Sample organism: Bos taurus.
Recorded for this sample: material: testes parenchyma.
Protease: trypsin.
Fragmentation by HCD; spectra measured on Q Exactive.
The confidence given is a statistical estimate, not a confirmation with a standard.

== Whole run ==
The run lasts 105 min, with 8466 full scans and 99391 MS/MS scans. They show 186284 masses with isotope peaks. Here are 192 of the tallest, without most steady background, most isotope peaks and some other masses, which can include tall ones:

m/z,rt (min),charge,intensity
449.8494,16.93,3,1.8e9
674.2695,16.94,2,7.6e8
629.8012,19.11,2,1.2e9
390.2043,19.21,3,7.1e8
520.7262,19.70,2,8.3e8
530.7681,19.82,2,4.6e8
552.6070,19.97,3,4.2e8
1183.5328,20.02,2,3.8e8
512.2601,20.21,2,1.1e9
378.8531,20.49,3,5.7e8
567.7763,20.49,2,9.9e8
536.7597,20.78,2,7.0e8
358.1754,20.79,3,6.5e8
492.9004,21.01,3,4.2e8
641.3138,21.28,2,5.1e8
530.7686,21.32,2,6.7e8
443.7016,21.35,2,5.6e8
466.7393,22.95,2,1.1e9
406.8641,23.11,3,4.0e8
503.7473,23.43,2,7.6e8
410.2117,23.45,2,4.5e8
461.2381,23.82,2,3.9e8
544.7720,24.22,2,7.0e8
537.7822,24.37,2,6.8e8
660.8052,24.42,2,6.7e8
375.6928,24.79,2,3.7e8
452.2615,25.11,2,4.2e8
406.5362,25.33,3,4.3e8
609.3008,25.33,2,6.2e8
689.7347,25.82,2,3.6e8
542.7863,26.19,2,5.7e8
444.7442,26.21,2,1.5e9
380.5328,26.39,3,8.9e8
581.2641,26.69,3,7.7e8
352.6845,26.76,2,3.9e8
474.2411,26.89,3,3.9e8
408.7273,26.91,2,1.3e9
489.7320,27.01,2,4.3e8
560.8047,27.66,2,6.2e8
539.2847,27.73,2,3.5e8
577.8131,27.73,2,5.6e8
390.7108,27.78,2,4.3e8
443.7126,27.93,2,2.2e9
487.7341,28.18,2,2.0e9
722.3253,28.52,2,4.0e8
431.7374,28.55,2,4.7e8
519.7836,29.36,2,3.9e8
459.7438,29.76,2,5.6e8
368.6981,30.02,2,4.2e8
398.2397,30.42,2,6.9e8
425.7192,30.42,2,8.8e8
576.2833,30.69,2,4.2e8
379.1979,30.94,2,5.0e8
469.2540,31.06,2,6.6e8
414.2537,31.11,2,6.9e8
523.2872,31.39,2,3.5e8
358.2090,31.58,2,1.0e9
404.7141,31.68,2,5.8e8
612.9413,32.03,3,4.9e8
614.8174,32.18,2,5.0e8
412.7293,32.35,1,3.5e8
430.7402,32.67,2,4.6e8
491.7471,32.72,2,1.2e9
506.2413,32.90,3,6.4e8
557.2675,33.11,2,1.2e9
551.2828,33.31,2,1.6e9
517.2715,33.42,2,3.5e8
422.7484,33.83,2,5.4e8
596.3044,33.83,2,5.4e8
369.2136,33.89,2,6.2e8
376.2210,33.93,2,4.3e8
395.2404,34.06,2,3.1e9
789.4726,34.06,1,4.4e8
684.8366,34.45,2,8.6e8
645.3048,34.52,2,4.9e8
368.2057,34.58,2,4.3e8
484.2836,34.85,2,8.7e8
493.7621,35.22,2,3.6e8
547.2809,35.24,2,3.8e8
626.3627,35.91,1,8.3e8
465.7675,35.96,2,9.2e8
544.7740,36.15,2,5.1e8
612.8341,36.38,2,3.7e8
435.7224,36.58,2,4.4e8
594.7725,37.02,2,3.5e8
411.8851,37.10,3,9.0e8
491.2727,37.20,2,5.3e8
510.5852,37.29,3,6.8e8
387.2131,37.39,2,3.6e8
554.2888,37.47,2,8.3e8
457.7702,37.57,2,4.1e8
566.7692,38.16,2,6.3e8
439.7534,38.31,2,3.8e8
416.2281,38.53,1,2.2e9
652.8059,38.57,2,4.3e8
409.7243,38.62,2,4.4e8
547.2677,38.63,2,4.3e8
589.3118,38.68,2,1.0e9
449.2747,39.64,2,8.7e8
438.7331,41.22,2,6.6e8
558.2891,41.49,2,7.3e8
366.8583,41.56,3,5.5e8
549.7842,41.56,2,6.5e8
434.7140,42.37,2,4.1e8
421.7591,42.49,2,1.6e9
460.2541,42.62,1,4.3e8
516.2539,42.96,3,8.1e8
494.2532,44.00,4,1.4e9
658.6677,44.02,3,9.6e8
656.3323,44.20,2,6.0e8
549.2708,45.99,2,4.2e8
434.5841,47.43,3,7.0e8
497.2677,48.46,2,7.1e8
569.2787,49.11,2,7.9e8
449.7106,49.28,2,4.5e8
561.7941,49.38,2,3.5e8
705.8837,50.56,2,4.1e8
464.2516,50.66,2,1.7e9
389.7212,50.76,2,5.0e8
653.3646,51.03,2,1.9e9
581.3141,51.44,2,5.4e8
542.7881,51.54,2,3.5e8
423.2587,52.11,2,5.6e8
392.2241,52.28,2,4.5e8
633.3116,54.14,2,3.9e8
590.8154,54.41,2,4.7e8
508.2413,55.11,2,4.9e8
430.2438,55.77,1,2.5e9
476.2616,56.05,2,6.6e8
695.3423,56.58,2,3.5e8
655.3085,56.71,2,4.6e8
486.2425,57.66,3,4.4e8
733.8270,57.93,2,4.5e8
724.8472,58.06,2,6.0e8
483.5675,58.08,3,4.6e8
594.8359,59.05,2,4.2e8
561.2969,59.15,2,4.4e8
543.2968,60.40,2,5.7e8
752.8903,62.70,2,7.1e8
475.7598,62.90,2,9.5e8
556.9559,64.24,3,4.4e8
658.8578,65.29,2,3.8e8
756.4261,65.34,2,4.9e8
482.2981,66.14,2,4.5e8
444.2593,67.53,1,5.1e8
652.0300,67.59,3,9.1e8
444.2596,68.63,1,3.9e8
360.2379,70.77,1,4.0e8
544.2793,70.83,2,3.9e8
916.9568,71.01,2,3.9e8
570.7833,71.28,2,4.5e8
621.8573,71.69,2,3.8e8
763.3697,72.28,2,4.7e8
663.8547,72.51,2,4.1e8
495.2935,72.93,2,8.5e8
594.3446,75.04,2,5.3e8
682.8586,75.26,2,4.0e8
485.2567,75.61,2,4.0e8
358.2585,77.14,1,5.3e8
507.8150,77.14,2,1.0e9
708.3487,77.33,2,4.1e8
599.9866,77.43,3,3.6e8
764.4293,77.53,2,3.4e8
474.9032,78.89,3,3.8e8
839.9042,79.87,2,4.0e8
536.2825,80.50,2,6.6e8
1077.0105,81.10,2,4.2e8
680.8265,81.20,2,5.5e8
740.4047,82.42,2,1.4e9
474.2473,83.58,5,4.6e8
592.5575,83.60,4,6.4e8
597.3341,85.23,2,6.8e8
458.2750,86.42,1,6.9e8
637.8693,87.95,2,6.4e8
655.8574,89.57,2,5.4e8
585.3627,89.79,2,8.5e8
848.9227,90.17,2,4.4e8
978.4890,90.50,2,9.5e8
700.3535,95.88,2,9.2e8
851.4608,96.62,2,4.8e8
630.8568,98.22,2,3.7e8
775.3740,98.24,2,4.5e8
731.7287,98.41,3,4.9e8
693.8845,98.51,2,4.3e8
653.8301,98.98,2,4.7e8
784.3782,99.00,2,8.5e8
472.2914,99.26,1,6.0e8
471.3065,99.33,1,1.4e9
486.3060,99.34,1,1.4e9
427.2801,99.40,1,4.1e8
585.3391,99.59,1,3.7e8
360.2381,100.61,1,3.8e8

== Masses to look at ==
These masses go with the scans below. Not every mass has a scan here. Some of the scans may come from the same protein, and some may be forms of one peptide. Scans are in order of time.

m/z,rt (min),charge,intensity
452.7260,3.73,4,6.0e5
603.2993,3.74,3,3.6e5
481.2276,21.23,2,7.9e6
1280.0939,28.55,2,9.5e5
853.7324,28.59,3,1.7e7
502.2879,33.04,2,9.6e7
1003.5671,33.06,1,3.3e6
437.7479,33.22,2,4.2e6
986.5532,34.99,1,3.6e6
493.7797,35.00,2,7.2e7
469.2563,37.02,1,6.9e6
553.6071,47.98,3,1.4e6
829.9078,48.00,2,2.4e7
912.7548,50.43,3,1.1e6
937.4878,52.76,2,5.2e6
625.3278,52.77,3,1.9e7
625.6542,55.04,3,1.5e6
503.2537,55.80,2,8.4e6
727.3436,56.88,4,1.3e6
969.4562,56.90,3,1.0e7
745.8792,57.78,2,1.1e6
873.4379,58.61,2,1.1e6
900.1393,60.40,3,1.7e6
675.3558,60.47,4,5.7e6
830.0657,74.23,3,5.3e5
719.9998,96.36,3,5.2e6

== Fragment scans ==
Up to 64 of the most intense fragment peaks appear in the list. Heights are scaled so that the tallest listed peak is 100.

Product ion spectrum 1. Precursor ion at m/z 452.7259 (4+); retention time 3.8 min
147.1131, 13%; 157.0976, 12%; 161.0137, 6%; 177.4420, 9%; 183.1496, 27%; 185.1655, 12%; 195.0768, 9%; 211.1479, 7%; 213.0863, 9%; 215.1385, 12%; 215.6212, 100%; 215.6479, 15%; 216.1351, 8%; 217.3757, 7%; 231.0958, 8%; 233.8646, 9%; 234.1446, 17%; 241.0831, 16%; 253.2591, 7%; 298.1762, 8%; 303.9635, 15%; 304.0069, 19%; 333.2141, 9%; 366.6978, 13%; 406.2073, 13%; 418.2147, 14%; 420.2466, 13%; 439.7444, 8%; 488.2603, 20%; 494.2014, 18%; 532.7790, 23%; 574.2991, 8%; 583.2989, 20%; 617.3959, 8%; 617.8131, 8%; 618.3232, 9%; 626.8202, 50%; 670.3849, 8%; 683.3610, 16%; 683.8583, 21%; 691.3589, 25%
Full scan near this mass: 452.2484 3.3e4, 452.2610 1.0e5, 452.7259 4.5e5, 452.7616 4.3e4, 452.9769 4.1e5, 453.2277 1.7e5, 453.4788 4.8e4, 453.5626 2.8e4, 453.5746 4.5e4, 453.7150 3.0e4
What each peak is: y(12)^2 = 626.8202, y(10)^2 = 532.7790, y(13)^2+i = 683.8583, y(11)^2 = 583.2989, y(14)^3 = 488.2603, y(2) = 234.1446, b(2)-H2O = 241.0831, y(13)^2 = 683.3610, y(12)^3 = 418.2147, y(1) = 147.1131, y(4) = 420.2466, y(3) = 333.2141, a(2) = 231.0958, y(6) = 670.3849, y(11)-H2O^2 = 574.2991, y(8)^2 = 439.7444, y(12)-H2O^2 = 617.8131, y(2)-H2O = 216.1351, int. SPL = 298.1762
Potential peptides:
- EESPLSTGEHAHLSVSK - 0.99
Protein: A-kinase anchoring protein 12 (AKAP12, A0A3Q1MSB2)

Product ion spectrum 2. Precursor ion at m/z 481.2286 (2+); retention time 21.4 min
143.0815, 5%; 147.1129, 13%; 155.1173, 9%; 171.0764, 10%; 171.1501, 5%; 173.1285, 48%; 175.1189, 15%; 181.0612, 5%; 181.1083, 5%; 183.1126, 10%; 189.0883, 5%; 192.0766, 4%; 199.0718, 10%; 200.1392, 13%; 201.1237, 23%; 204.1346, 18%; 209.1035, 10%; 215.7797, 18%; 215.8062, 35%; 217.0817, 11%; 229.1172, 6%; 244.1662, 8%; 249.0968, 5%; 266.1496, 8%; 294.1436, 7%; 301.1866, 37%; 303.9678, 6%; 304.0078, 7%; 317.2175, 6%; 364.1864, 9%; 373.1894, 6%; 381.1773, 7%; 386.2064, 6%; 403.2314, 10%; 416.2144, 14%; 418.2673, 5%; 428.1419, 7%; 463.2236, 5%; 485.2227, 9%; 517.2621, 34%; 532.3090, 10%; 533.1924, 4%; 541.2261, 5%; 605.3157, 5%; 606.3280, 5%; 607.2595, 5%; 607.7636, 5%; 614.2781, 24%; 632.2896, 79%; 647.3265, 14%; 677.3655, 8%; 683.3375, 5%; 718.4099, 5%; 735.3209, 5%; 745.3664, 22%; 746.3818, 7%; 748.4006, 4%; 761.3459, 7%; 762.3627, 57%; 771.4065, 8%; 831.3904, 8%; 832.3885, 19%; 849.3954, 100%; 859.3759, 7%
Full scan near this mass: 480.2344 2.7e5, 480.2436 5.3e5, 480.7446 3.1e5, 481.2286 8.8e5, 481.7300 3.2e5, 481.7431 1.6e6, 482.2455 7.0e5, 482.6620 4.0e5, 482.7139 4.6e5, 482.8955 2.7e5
What each peak is: y(6) = 632.2896, y(3) = 301.1866, y(5) = 517.2621, y(6)-H2O = 614.2781, y(7) = 745.3664, y(4) = 416.2144, y(1) = 147.1129, b(2) = 217.0817, b(2)-H2O = 199.0718, y(7)-H2O^2 = 364.1864, y(2) = 244.1662, y(7)^2 = 373.1894, a(2) = 189.0883
Potential peptides:
- ESLDTN(deam)GPK - 0.99
Protein: A-kinase anchoring protein 12 (AKAP12, A0A3Q1MSB2)

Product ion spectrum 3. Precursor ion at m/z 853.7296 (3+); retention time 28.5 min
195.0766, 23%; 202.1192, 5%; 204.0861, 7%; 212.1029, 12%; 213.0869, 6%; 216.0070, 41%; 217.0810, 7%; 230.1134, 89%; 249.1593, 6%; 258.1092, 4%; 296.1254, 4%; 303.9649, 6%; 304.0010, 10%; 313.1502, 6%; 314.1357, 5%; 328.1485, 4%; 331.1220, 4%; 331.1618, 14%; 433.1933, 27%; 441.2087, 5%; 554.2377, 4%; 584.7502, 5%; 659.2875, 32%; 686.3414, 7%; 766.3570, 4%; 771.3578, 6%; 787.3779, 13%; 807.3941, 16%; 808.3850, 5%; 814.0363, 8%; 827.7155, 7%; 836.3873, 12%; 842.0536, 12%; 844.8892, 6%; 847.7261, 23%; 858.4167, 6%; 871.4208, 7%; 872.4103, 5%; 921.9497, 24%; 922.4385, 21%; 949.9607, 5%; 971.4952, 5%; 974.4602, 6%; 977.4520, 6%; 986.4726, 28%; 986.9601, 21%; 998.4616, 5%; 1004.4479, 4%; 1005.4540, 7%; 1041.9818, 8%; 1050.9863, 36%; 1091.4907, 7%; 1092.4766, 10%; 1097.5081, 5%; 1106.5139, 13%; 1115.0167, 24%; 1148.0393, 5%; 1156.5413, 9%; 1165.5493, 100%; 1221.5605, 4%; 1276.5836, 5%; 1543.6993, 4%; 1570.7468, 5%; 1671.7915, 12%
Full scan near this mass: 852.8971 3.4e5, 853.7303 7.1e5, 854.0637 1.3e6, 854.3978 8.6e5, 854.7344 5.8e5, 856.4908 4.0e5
What each peak is: y(20)^2 = 1165.5493, b(2) = 230.1134, y(18)^2 = 1050.9863, y(6) = 659.2875, y(17)^2 = 986.4726, y(4) = 433.1933, y(16)^2 = 921.9497, y(19)^2 = 1115.0167, parent-H2O^3 = 847.7261, y(14)^2 = 807.3941, b(3) = 331.1618, y(7) = 787.3779, y(19)-NH3^2 = 1106.5139, b(2)-H2O = 212.1029, y(20)-H2O^2 = 1156.5413, y(18)-H2O^2 = 1041.9818, y(12)^2 = 686.3414, y(15)^2 = 871.4208, y(2)-H2O = 217.0810, b(3)-H2O = 313.1502, y(17)-H2O^2 = 977.4520, y(8) = 858.4167, b(2)-NH3 = 213.0869, b(3)-NH3 = 314.1357, a(2) = 202.1192, b(4)-H2O = 441.2087, y(9) = 971.4952, int. QE = 258.1092, int. EPT = 328.1485
Potential peptides:
- TQTQEETQNQERDLAKPEPTES - 0.99
Protein: A-kinase anchoring protein 12 (AKAP12, A0A3Q1MSB2)

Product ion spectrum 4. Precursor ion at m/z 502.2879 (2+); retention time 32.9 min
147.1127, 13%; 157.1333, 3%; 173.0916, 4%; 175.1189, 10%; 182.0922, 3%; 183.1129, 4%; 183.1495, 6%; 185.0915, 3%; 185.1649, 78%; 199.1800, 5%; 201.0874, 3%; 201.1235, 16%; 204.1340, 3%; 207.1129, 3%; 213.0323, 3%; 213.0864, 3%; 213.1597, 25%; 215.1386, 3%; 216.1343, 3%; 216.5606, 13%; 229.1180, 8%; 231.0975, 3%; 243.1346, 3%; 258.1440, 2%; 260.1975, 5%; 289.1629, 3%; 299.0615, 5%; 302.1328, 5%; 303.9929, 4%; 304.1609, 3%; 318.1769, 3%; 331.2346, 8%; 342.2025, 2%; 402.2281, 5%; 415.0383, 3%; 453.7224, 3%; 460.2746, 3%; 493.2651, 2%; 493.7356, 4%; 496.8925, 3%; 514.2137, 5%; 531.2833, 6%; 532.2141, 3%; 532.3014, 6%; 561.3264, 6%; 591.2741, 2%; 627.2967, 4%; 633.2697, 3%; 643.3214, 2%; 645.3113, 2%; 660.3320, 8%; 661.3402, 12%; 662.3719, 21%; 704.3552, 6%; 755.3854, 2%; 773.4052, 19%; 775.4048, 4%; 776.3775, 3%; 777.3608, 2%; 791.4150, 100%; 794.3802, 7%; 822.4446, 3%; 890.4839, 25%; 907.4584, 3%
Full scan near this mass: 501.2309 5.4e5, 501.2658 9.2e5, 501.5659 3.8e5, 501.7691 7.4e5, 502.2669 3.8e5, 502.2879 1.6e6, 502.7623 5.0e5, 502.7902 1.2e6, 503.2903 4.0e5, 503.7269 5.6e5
What each peak is: y(7) = 791.4150, a(2) = 185.1649, y(8) = 890.4839, b(2) = 213.1597, y(6) = 662.3719, y(7)-H2O = 773.4052, int. VE-CO = 201.1235, y(1) = 147.1127, int. VE = 229.1180, y(3) = 331.2346, y(5) = 561.3264, y(2) = 260.1975, int. TEA = 302.1328, int. EA-CO = 173.0916, int. ET-H2O = 213.0864, y(4) = 460.2746, int. ET = 231.0975, int. EA = 201.0874, b(3) = 342.2025
Potential peptides:
- IVETTEALK - 0.99
Protein: A-kinase anchoring protein 12 (AKAP12, A0A3Q1MSB2)

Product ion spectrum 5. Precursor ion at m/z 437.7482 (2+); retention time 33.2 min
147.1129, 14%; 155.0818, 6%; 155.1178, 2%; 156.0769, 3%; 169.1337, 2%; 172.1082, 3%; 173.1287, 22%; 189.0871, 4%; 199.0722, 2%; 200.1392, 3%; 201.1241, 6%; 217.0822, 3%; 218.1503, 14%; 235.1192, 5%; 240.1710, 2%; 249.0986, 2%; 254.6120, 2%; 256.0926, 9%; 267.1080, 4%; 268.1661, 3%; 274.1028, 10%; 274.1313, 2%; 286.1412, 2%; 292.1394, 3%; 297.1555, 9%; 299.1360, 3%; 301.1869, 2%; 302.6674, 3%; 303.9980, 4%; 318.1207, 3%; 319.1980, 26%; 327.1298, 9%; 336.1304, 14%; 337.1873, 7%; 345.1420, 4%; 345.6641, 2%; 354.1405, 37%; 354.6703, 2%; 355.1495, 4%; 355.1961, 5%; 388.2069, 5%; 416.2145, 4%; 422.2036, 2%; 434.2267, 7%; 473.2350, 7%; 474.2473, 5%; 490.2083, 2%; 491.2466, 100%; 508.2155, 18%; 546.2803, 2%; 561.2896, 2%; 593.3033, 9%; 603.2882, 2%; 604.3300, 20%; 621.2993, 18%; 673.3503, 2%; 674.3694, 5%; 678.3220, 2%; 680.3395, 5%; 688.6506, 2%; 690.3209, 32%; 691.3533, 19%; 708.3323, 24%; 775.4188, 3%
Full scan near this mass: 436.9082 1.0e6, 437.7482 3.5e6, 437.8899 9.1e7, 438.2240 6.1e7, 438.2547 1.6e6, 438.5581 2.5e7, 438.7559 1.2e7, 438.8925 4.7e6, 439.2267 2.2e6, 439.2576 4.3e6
What each peak is: a(2) = 173.1287, y(1) = 147.1129, b(2) = 201.1241, y(6) = 674.3694, y(7)^2 = 388.2069, y(7) = 775.4188, y(5) = 561.2896
Potential peptides:
- VTIIDGEK - 0.45
Protein: A-kinase anchoring protein 12 (AKAP12, A0A3Q1MSB2), if the peptide is right

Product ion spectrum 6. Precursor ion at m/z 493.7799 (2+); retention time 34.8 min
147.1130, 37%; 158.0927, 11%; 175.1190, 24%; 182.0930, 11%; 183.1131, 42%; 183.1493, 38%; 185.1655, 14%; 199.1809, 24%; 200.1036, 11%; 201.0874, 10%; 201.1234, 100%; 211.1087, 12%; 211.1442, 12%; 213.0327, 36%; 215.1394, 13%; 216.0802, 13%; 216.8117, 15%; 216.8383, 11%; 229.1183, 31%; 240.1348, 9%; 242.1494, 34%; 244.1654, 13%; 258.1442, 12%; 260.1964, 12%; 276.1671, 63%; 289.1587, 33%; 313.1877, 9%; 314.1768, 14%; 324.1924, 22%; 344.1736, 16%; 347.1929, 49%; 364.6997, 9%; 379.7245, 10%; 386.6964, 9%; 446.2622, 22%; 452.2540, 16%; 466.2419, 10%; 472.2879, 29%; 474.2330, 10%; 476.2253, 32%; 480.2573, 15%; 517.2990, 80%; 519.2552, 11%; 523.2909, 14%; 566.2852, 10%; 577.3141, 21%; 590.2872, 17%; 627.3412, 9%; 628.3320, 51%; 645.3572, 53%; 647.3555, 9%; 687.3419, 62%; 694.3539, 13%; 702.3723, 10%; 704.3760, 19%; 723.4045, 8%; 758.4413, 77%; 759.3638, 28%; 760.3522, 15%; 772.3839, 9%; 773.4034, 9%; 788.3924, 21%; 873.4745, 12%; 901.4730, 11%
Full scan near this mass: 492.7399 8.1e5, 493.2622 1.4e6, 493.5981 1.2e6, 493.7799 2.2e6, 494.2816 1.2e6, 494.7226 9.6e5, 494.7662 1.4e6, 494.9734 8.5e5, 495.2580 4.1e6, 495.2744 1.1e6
What each peak is: a(2) = 201.1234, y(5) = 517.2990, y(7) = 758.4413, y(6) = 645.3572, y(6)-NH3 = 628.3320, y(3) = 347.1929, y(1) = 147.1130, int. LQ = 242.1494, b(2) = 229.1183, b(3)-H2O = 324.1924, y(4) = 446.2622, b(4)-H2O = 452.2540, b(5)-H2O = 523.2909, y(6)-H2O^2 = 314.1768, y(2)-H2O = 258.1442, b(2)-H2O = 211.1087, int. QA = 200.1036, y(7)^2 = 379.7245, int. AE = 201.0874, int. LQA = 313.1877, y(6)-H2O = 627.3412
Potential peptides:
- EVLQAVAEK - 0.95
Protein: A-kinase anchoring protein 12 (AKAP12, A0A3Q1MSB2)

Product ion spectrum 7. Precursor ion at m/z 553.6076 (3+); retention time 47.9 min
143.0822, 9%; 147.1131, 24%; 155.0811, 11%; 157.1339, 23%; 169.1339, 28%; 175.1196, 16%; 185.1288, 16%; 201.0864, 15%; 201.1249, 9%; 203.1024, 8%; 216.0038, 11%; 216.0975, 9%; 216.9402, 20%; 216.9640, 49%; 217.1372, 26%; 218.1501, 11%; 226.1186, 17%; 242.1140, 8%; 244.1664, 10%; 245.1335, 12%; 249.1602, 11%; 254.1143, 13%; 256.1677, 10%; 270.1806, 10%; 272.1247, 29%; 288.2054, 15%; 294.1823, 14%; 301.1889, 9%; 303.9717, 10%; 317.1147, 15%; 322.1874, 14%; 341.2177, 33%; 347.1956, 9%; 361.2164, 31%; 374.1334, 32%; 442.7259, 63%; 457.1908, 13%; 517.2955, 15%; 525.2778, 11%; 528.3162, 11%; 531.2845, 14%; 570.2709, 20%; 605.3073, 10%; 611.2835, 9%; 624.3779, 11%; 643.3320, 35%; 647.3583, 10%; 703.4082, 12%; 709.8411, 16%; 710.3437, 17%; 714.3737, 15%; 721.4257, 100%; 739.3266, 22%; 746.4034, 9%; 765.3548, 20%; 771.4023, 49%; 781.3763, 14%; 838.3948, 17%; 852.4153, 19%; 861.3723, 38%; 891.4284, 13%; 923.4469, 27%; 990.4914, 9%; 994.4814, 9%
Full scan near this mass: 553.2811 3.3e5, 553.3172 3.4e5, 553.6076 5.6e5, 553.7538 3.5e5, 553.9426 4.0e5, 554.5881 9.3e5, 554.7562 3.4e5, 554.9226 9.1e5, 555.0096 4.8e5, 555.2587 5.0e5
What each peak is: y(1) = 147.1131, b(5) = 570.2709, b(2) = 226.1186, y(5) = 517.2955, y(14)^2 = 781.3763, b(4) = 457.1908, y(2) = 218.1501, y(2)-NH3 = 201.1249, y(3) = 347.1956, y(9) = 990.4914, y(7) = 746.4034
Potential peptides:
- PQAC(cam)LVDETQAVEAK - 0.90
Protein: A-kinase anchoring protein 12 (AKAP12, A0A3Q1MSB2)

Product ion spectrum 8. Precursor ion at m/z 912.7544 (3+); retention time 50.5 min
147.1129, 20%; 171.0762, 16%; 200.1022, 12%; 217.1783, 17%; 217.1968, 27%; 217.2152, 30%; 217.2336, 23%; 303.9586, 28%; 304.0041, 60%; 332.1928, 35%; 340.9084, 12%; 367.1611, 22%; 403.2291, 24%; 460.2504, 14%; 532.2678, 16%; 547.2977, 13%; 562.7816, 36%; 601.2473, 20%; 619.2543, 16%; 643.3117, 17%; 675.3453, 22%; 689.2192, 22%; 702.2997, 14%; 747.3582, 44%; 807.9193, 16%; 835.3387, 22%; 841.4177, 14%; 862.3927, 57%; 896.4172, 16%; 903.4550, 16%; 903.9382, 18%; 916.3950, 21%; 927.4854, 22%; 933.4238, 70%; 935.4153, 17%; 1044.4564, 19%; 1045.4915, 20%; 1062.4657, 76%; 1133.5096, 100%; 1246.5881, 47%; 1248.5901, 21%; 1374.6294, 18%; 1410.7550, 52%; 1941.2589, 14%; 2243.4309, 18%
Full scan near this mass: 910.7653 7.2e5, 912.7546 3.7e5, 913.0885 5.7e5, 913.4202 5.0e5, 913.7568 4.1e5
What each peak is: y(11) = 1133.5096, b(10) = 1062.4657, y(9) = 933.4238, y(8) = 862.3927, y(12) = 1246.5881, y(7) = 747.3582, y(3) = 332.1928, y(4) = 403.2291, b(8) = 835.3387, b(9)-H2O = 916.3950, y(1) = 147.1129, b(6)-H2O = 601.2473, b(10)-H2O = 1044.4564, y(13) = 1374.6294, y(6)-NH3 = 643.3117, b(2)-H2O = 171.0762, y(5) = 532.2678, b(6) = 619.2543, b(7)-H2O = 702.2997, int. QA = 200.1022
Potential peptides:
- STEETATDVQTQAQLAEADSQEAGQK - 0.99
Protein: A-kinase anchoring protein 12 (AKAP12, A0A3Q1MSB2)

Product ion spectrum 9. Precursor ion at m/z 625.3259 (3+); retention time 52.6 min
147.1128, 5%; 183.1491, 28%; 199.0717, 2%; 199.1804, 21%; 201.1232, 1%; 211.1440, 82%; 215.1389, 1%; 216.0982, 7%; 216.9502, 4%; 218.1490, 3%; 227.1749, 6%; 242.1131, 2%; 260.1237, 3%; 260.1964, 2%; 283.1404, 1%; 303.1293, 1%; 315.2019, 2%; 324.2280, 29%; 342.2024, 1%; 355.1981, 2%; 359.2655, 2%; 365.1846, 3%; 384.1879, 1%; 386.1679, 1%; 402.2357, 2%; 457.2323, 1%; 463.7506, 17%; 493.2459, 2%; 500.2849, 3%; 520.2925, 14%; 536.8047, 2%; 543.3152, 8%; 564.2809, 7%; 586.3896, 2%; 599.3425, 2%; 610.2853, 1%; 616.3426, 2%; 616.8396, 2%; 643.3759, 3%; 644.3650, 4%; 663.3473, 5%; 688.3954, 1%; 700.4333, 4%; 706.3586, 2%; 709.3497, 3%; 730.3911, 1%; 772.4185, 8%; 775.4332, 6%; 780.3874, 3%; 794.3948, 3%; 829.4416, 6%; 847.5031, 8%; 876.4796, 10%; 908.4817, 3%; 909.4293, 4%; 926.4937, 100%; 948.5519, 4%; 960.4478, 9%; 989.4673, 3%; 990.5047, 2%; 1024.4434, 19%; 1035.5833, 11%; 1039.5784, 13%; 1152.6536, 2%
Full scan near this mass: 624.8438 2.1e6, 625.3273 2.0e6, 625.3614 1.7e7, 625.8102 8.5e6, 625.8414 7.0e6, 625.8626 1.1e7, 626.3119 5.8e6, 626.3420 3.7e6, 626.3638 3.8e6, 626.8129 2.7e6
What each peak is: b(2)-NH3 = 211.1440, y(7) = 772.4185, y(1) = 147.1128, y(6) = 643.3759, b(8) = 989.4673, b(13)^2 = 780.3874, y(2) = 218.1490, y(4) = 402.2357, y(3) = 315.2019, int. QSPA = 384.1879, y(2)-NH3 = 201.1232
Potential peptides:
- KVEFQENNIELQSPAK - 0.99
Protein: A-kinase anchoring protein 12 (AKAP12, A0A3Q1MSB2)
Likely interfering peptide: LIDDMVAQAM(ox)K/2 at m/z 625.81, with b(2) = 227.1749, b(3) = 342.2024, y(3) = 365.1846, y(4) = 493.2459, y(5) = 564.2809, y(6) = 663.3473, y(9) = 1024.4434

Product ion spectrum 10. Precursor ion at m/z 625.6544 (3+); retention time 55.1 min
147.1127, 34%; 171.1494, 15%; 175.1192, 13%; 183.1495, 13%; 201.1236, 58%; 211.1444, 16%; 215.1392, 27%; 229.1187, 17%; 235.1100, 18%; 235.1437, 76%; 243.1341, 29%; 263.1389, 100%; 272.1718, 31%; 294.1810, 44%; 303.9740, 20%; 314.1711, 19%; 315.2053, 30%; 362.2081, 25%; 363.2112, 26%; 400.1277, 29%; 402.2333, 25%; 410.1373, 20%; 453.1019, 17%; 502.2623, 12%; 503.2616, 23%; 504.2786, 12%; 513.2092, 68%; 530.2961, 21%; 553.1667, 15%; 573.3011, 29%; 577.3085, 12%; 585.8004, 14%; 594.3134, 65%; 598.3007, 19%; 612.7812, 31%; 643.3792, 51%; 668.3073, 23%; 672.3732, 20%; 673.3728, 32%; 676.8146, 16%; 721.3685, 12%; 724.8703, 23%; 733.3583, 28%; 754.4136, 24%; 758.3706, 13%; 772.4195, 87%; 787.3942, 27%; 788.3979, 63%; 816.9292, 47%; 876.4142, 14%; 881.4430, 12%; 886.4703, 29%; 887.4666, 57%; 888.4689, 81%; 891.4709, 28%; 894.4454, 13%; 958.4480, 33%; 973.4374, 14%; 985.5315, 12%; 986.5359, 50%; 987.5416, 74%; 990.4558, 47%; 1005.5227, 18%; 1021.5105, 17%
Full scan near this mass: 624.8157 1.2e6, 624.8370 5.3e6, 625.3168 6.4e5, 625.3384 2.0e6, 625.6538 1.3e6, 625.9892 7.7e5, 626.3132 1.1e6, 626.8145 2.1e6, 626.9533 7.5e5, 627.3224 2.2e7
Against scan 9, the neutral mass is about 0.99 Da heavier. Shared peaks include that scan's y(1), y(3), y(4), y(6) and y(7). Shifted by that mass: that scan's b(8) to 990.4558.
What each peak is: y(7) = 772.4195, y(2)-NH3 = 201.1236, y(6) = 643.3792, b(8) = 990.4558, y(1) = 147.1127, y(3) = 315.2053, y(4) = 402.2333, y(7)-H2O = 754.4136, y(5) = 530.2961, b(2)-NH3 = 211.1444, b(8)-NH3 = 973.4374, b(7) = 876.4142, b(4) = 504.2786
Potential peptides:
- KVEFQEN(deam)NIELQSPAK - 0.75
- KVEFQ(deam)ENNIELQSPAK - 0.15
Protein: A-kinase anchoring protein 12 (AKAP12, A0A3Q1MSB2)

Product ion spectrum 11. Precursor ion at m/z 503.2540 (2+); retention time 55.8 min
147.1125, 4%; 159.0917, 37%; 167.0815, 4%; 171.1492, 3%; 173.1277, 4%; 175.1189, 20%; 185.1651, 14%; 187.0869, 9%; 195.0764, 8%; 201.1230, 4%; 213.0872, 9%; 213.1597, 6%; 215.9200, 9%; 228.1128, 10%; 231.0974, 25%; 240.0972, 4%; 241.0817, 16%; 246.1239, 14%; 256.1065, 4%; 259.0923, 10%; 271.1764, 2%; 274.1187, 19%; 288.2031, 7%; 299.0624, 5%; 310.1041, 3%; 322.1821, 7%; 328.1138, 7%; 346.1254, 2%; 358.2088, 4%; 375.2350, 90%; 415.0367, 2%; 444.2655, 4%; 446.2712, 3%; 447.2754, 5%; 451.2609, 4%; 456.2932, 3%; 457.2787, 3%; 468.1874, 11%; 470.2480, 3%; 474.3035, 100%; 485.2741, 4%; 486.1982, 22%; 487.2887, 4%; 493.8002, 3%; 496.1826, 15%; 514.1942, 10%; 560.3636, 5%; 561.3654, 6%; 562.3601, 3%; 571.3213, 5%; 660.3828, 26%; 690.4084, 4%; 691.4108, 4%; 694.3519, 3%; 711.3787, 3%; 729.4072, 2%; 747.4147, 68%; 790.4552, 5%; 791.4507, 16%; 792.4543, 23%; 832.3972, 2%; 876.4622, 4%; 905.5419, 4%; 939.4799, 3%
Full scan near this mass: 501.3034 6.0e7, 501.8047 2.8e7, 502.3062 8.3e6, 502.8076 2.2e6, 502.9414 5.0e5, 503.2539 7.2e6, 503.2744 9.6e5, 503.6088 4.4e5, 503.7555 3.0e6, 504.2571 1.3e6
What each peak is: y(4) = 474.3035, y(3) = 375.2350, y(6) = 747.4147, imm. W = 159.0917, y(5) = 660.3828, a(2) = 231.0974, y(1) = 175.1189, int. SW = 274.1187, b(2)-H2O = 241.0817, int. SW-CO = 246.1239, b(4)-H2O = 514.1942, b(2) = 259.0923, y(5)-NH3^2 = 322.1821, y(2) = 288.2031, b(3)-H2O = 328.1138, y(7) = 876.4622, int. SI = 201.1230, y(3)-NH3 = 358.2088, int. SW-H2O = 256.1065, int. SI-CO = 173.1277, y(4)-NH3 = 457.2787, y(4)-H2O = 456.2932, b(3) = 346.1254, y(6)-H2O = 729.4072, y(2)-NH3 = 271.1764
Potential peptides:
- EESWVSIR - 0.99
Protein: A-kinase anchoring protein 12 (AKAP12, A0A3Q1MSB2)

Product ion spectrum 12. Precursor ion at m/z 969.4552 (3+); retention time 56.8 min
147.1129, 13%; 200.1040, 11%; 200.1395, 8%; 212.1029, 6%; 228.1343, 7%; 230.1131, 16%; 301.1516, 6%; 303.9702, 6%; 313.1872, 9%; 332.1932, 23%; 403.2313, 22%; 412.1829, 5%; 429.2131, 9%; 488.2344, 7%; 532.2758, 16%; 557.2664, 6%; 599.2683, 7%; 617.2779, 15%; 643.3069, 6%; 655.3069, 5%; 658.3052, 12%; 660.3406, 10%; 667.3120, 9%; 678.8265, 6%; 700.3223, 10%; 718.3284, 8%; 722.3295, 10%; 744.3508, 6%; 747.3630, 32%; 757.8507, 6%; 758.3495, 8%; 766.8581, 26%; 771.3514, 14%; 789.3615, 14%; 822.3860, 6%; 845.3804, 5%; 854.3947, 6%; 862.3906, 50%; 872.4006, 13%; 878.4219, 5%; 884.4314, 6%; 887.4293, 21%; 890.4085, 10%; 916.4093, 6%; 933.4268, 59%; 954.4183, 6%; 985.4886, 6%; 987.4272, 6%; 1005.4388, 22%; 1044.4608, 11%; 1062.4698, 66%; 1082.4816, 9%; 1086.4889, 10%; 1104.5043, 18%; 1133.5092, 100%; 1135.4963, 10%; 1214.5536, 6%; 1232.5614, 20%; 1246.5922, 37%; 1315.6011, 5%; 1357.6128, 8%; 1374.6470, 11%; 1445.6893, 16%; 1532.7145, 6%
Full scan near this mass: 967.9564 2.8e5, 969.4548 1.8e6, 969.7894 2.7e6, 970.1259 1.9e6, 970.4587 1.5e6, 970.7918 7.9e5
Against scan 8, this peptide measures about 170.10 Da heavier. The peaks in common include scan 8's y(4), y(5), y(7), y(8), y(9), y(11), y(12) and y(13). Moved by the same mass: scan 8's b(6) to 789.3615 (b(8) here), b(8) to 1005.4388 (b(10) here), b(10) to 1232.5614 (b(12) here).
What each peak is: y(11) = 1133.5092, y(10) = 1062.4698, y(9) = 933.4268, y(8) = 862.3906, y(12) = 1246.5922, y(7) = 747.3630, y(3) = 332.1932, y(4) = 403.2313, b(10) = 1005.4388, b(12) = 1232.5614, b(11) = 1104.5043, int. QT = 230.1131, y(14) = 1445.6893, y(5) = 532.2758, b(6) = 617.2779, b(8) = 789.3615, b(8)-H2O = 771.3514, b(9)-H2O = 872.4006, y(1) = 147.1129, int. QA = 200.1040, y(10)-H2O = 1044.4608, y(13) = 1374.6470, b(7)-H2O = 700.3223, b(11)-H2O = 1086.4889, b(9) = 890.4085, int. AQL = 313.1872, int. VQ-CO = 200.1395, y(13)-NH3 = 1357.6128, b(7) = 718.3284, b(5) = 488.2344, int. VQ = 228.1343, b(6)-H2O = 599.2683, y(6)-NH3 = 643.3069, b(10)-H2O = 987.4272, b(12)-H2O = 1214.5536, y(9)-NH3 = 916.4093, int. QT-H2O = 212.1029, int. TQA = 301.1516, b(15) = 1532.7145, y(13)-H2O^2 = 678.8265, b(13)-H2O = 1315.6011
Potential peptides:
- LGSTEETATDVQTQAQLAEADSQEAGQK - 0.99
Protein: A-kinase anchoring protein 12 (AKAP12, A0A3Q1MSB2)

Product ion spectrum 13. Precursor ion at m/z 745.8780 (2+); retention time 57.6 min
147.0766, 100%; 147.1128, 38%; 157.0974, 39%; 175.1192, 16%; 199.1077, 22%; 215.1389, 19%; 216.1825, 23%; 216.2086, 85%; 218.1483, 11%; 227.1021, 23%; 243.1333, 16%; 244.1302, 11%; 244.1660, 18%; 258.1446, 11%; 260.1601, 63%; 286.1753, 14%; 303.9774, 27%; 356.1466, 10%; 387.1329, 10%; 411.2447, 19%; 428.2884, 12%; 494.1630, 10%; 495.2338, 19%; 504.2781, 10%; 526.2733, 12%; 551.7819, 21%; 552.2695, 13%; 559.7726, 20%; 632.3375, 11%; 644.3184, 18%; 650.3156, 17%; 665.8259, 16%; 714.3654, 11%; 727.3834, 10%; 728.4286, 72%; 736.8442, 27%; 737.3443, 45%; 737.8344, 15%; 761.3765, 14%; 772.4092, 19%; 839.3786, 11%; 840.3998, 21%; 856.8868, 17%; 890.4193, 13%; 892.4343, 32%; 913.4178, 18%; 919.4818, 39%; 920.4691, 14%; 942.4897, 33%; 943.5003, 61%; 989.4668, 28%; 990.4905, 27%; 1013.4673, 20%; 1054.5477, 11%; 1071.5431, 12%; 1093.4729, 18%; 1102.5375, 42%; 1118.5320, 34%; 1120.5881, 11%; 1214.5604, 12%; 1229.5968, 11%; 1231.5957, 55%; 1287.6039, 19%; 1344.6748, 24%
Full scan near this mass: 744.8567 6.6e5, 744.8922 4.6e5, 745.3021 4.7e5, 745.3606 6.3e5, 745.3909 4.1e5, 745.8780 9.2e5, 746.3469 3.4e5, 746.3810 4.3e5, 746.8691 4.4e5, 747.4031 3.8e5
What each peak is: y(1) = 147.0766, y(2) = 260.1601, b(10) = 1231.5957, b(9) = 1102.5375, b(8) = 989.4668, b(11) = 1344.6748, b(9)^2 = 551.7819, b(8)^2 = 495.2338, y(2)-NH3 = 243.1333, b(6) = 761.3765, b(10)-NH3 = 1214.5604, b(5) = 632.3375, b(4) = 504.2781
Potential peptides:
- KVEFQENNIELQ - 0.99
Protein: A-kinase anchoring protein 12 (AKAP12, A0A3Q1MSB2)

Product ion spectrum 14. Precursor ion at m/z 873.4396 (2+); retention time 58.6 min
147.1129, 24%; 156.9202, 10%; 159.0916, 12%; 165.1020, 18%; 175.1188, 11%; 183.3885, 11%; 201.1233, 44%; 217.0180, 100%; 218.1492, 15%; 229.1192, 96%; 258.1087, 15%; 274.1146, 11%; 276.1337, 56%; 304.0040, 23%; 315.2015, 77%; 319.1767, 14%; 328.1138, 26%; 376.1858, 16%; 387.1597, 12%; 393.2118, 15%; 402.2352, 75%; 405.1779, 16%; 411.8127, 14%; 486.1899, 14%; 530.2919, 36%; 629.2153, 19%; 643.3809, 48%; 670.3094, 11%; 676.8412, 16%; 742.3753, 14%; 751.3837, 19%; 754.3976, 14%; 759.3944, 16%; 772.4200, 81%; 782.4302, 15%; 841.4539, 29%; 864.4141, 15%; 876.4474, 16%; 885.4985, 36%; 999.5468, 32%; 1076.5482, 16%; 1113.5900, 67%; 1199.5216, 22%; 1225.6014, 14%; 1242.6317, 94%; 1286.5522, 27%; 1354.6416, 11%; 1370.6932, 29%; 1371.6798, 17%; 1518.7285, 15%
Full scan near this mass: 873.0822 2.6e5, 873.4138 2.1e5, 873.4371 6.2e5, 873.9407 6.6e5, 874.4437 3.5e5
Relative to scan 9, the neutral mass is about 128.09 Da lighter. The peaks in common include that scan's y(1), y(2), y(3), y(4), y(6) and y(7).
What each peak is: b(2) = 229.1192, y(11) = 1242.6317, y(7) = 772.4200, y(3) = 315.2015, y(4) = 402.2352, y(10) = 1113.5900, int. FQ = 276.1337, y(6) = 643.3809, a(2) = 201.1233, y(5) = 530.2919, y(8) = 885.4985, y(9) = 999.5468, y(12) = 1370.6932, y(1) = 147.1129, y(12)-H2O^2 = 676.8412, int. EFQ = 405.1779, y(13)^2 = 759.3944, b(3) = 376.1858, int. QE = 258.1087, y(2) = 218.1492, y(11)-NH3 = 1225.6014, y(7)-H2O = 754.3976
Potential peptides:
- VEFQENNIELQSPAK - 0.99
Protein: A-kinase anchoring protein 12 (AKAP12, A0A3Q1MSB2)

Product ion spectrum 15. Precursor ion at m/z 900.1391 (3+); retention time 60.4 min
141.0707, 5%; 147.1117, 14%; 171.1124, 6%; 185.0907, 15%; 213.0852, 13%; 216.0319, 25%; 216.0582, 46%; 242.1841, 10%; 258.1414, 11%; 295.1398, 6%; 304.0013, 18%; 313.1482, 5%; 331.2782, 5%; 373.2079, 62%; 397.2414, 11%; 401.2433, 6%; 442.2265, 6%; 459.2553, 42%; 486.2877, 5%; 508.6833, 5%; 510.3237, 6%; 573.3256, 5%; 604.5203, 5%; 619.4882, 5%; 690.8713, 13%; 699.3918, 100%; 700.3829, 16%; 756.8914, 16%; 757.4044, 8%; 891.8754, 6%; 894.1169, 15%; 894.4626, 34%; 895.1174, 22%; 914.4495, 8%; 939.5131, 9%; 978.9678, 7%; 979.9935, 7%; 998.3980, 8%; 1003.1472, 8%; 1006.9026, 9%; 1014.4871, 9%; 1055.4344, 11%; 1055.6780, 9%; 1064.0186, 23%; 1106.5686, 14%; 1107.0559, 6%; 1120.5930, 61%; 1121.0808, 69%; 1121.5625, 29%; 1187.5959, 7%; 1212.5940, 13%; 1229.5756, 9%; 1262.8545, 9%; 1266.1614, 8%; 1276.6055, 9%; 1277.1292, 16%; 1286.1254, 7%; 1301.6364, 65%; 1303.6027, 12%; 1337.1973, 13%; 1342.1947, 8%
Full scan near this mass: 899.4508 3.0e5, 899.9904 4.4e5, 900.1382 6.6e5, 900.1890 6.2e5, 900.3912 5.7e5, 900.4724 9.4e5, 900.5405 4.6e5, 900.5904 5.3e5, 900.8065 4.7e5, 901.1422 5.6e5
What each peak is: y(12)^2 = 699.3918, b(13) = 1301.6364, int. ATSI = 373.2079, b(21)^2 = 1120.5930, y(4) = 459.2553, parent-NH3^3 = 894.4626, b(20)^2 = 1064.0186, y(13)^2 = 756.8914, y(1) = 147.1117, y(12)-NH3^2 = 690.8713, y(2)-NH3 = 258.1414, b(17)^2 = 914.4495, b(18)^2 = 978.9678, b(2) = 171.1124, y(4)-NH3 = 442.2265, int. PSQ-H2O = 295.1398, int. PSQ = 313.1482
Potential peptides:
- VAATSIEGSRVDDQRLEEVALPSQK - 0.90
Protein: A-kinase anchoring protein 12 (AKAP12, A0A3Q1MSB2)

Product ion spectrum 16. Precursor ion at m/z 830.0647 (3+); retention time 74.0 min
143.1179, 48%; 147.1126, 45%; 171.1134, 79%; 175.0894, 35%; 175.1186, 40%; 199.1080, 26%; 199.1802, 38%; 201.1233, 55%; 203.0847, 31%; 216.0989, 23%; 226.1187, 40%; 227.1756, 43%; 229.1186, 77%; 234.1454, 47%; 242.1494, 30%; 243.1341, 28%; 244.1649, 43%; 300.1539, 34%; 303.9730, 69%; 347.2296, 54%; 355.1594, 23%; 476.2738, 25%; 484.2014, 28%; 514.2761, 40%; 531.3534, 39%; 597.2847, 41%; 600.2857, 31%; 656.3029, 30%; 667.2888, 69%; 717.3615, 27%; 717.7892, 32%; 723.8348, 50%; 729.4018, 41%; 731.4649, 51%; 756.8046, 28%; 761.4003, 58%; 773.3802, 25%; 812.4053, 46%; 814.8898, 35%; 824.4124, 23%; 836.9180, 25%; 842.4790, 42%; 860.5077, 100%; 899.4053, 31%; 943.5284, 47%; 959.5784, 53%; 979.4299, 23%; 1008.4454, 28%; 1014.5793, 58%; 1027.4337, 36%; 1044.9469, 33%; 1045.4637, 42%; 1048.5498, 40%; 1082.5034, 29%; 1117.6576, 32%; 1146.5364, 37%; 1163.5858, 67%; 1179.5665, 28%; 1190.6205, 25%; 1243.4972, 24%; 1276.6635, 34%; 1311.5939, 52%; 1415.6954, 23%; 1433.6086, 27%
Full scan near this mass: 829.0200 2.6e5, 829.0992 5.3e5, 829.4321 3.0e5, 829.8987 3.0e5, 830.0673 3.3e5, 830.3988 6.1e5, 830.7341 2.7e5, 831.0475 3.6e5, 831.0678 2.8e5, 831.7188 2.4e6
What each peak is: y(8) = 860.5077, y(3) = 347.2296, y(9) = 959.5784, y(7) = 731.4649, y(2) = 234.1454, y(1) = 147.1126, y(5) = 531.3534, a(2) = 175.0894, y(11) = 1117.6576, b(2) = 203.0847, b(18)^2 = 979.4299
Potential peptides:
- MAEGLEHTDEEEGTVETVAILSK - 0.90
Protein: A-kinase anchoring protein 12 (AKAP12, A0A3Q1MSB2)

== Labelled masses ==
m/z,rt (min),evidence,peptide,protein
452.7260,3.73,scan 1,EESPLSTGEHAHLSVSK,AKAP12
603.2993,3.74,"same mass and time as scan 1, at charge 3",EESPLSTGEHAHLSVSK,AKAP12
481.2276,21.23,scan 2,ESLDTN(deam)GPK,AKAP12
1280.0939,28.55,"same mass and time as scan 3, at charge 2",TQTQEETQNQERDLAKPEPTES,AKAP12
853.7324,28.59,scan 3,TQTQEETQNQERDLAKPEPTES,AKAP12
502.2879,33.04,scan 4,IVETTEALK,AKAP12
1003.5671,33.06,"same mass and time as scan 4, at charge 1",IVETTEALK,AKAP12
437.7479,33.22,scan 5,VTIIDGEK (only a guess),"AKAP12, if the peptide is right"
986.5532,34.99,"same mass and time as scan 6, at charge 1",EVLQAVAEK,AKAP12
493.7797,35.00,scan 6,EVLQAVAEK,AKAP12
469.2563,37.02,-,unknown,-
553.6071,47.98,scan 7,PQAC(cam)LVDETQAVEAK,AKAP12
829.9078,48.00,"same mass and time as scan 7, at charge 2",PQAC(cam)LVDETQAVEAK,AKAP12
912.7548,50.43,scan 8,STEETATDVQTQAQLAEADSQEAGQK,AKAP12
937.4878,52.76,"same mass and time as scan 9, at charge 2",KVEFQENNIELQSPAK,AKAP12
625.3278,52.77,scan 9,KVEFQENNIELQSPAK,AKAP12
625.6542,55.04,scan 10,KVEFQEN(deam)NIELQSPAK (site uncertain),AKAP12
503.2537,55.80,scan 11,EESWVSIR,AKAP12
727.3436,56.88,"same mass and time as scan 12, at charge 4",LGSTEETATDVQTQAQLAEADSQEAGQK,AKAP12
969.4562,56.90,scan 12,LGSTEETATDVQTQAQLAEADSQEAGQK,AKAP12
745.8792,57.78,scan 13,KVEFQENNIELQ,AKAP12
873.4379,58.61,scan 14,VEFQENNIELQSPAK,AKAP12
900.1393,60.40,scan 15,VAATSIEGSRVDDQRLEEVALPSQK,AKAP12
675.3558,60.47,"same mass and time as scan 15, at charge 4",VAATSIEGSRVDDQRLEEVALPSQK,AKAP12
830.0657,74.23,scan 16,MAEGLEHTDEEEGTVETVAILSK,AKAP12
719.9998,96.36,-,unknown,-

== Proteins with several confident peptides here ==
- Scans 1, 2, 3, 4, 6, 7, 8, 9, 10, 11, 12, 13, 14, 15 and 16: 14 peptides of A-kinase anchoring protein 12 (AKAP12, A0A3Q1MSB2). These scans cover residues 776-783, 1007-1015, 1203-1225, 1274-1289, 1398-1406, 1524-1551, 1559-1573, 1580-1596, 1605-1629, 1689-1697 and 1719-1740 of its 1740 residues. Scan 5 may belong here too.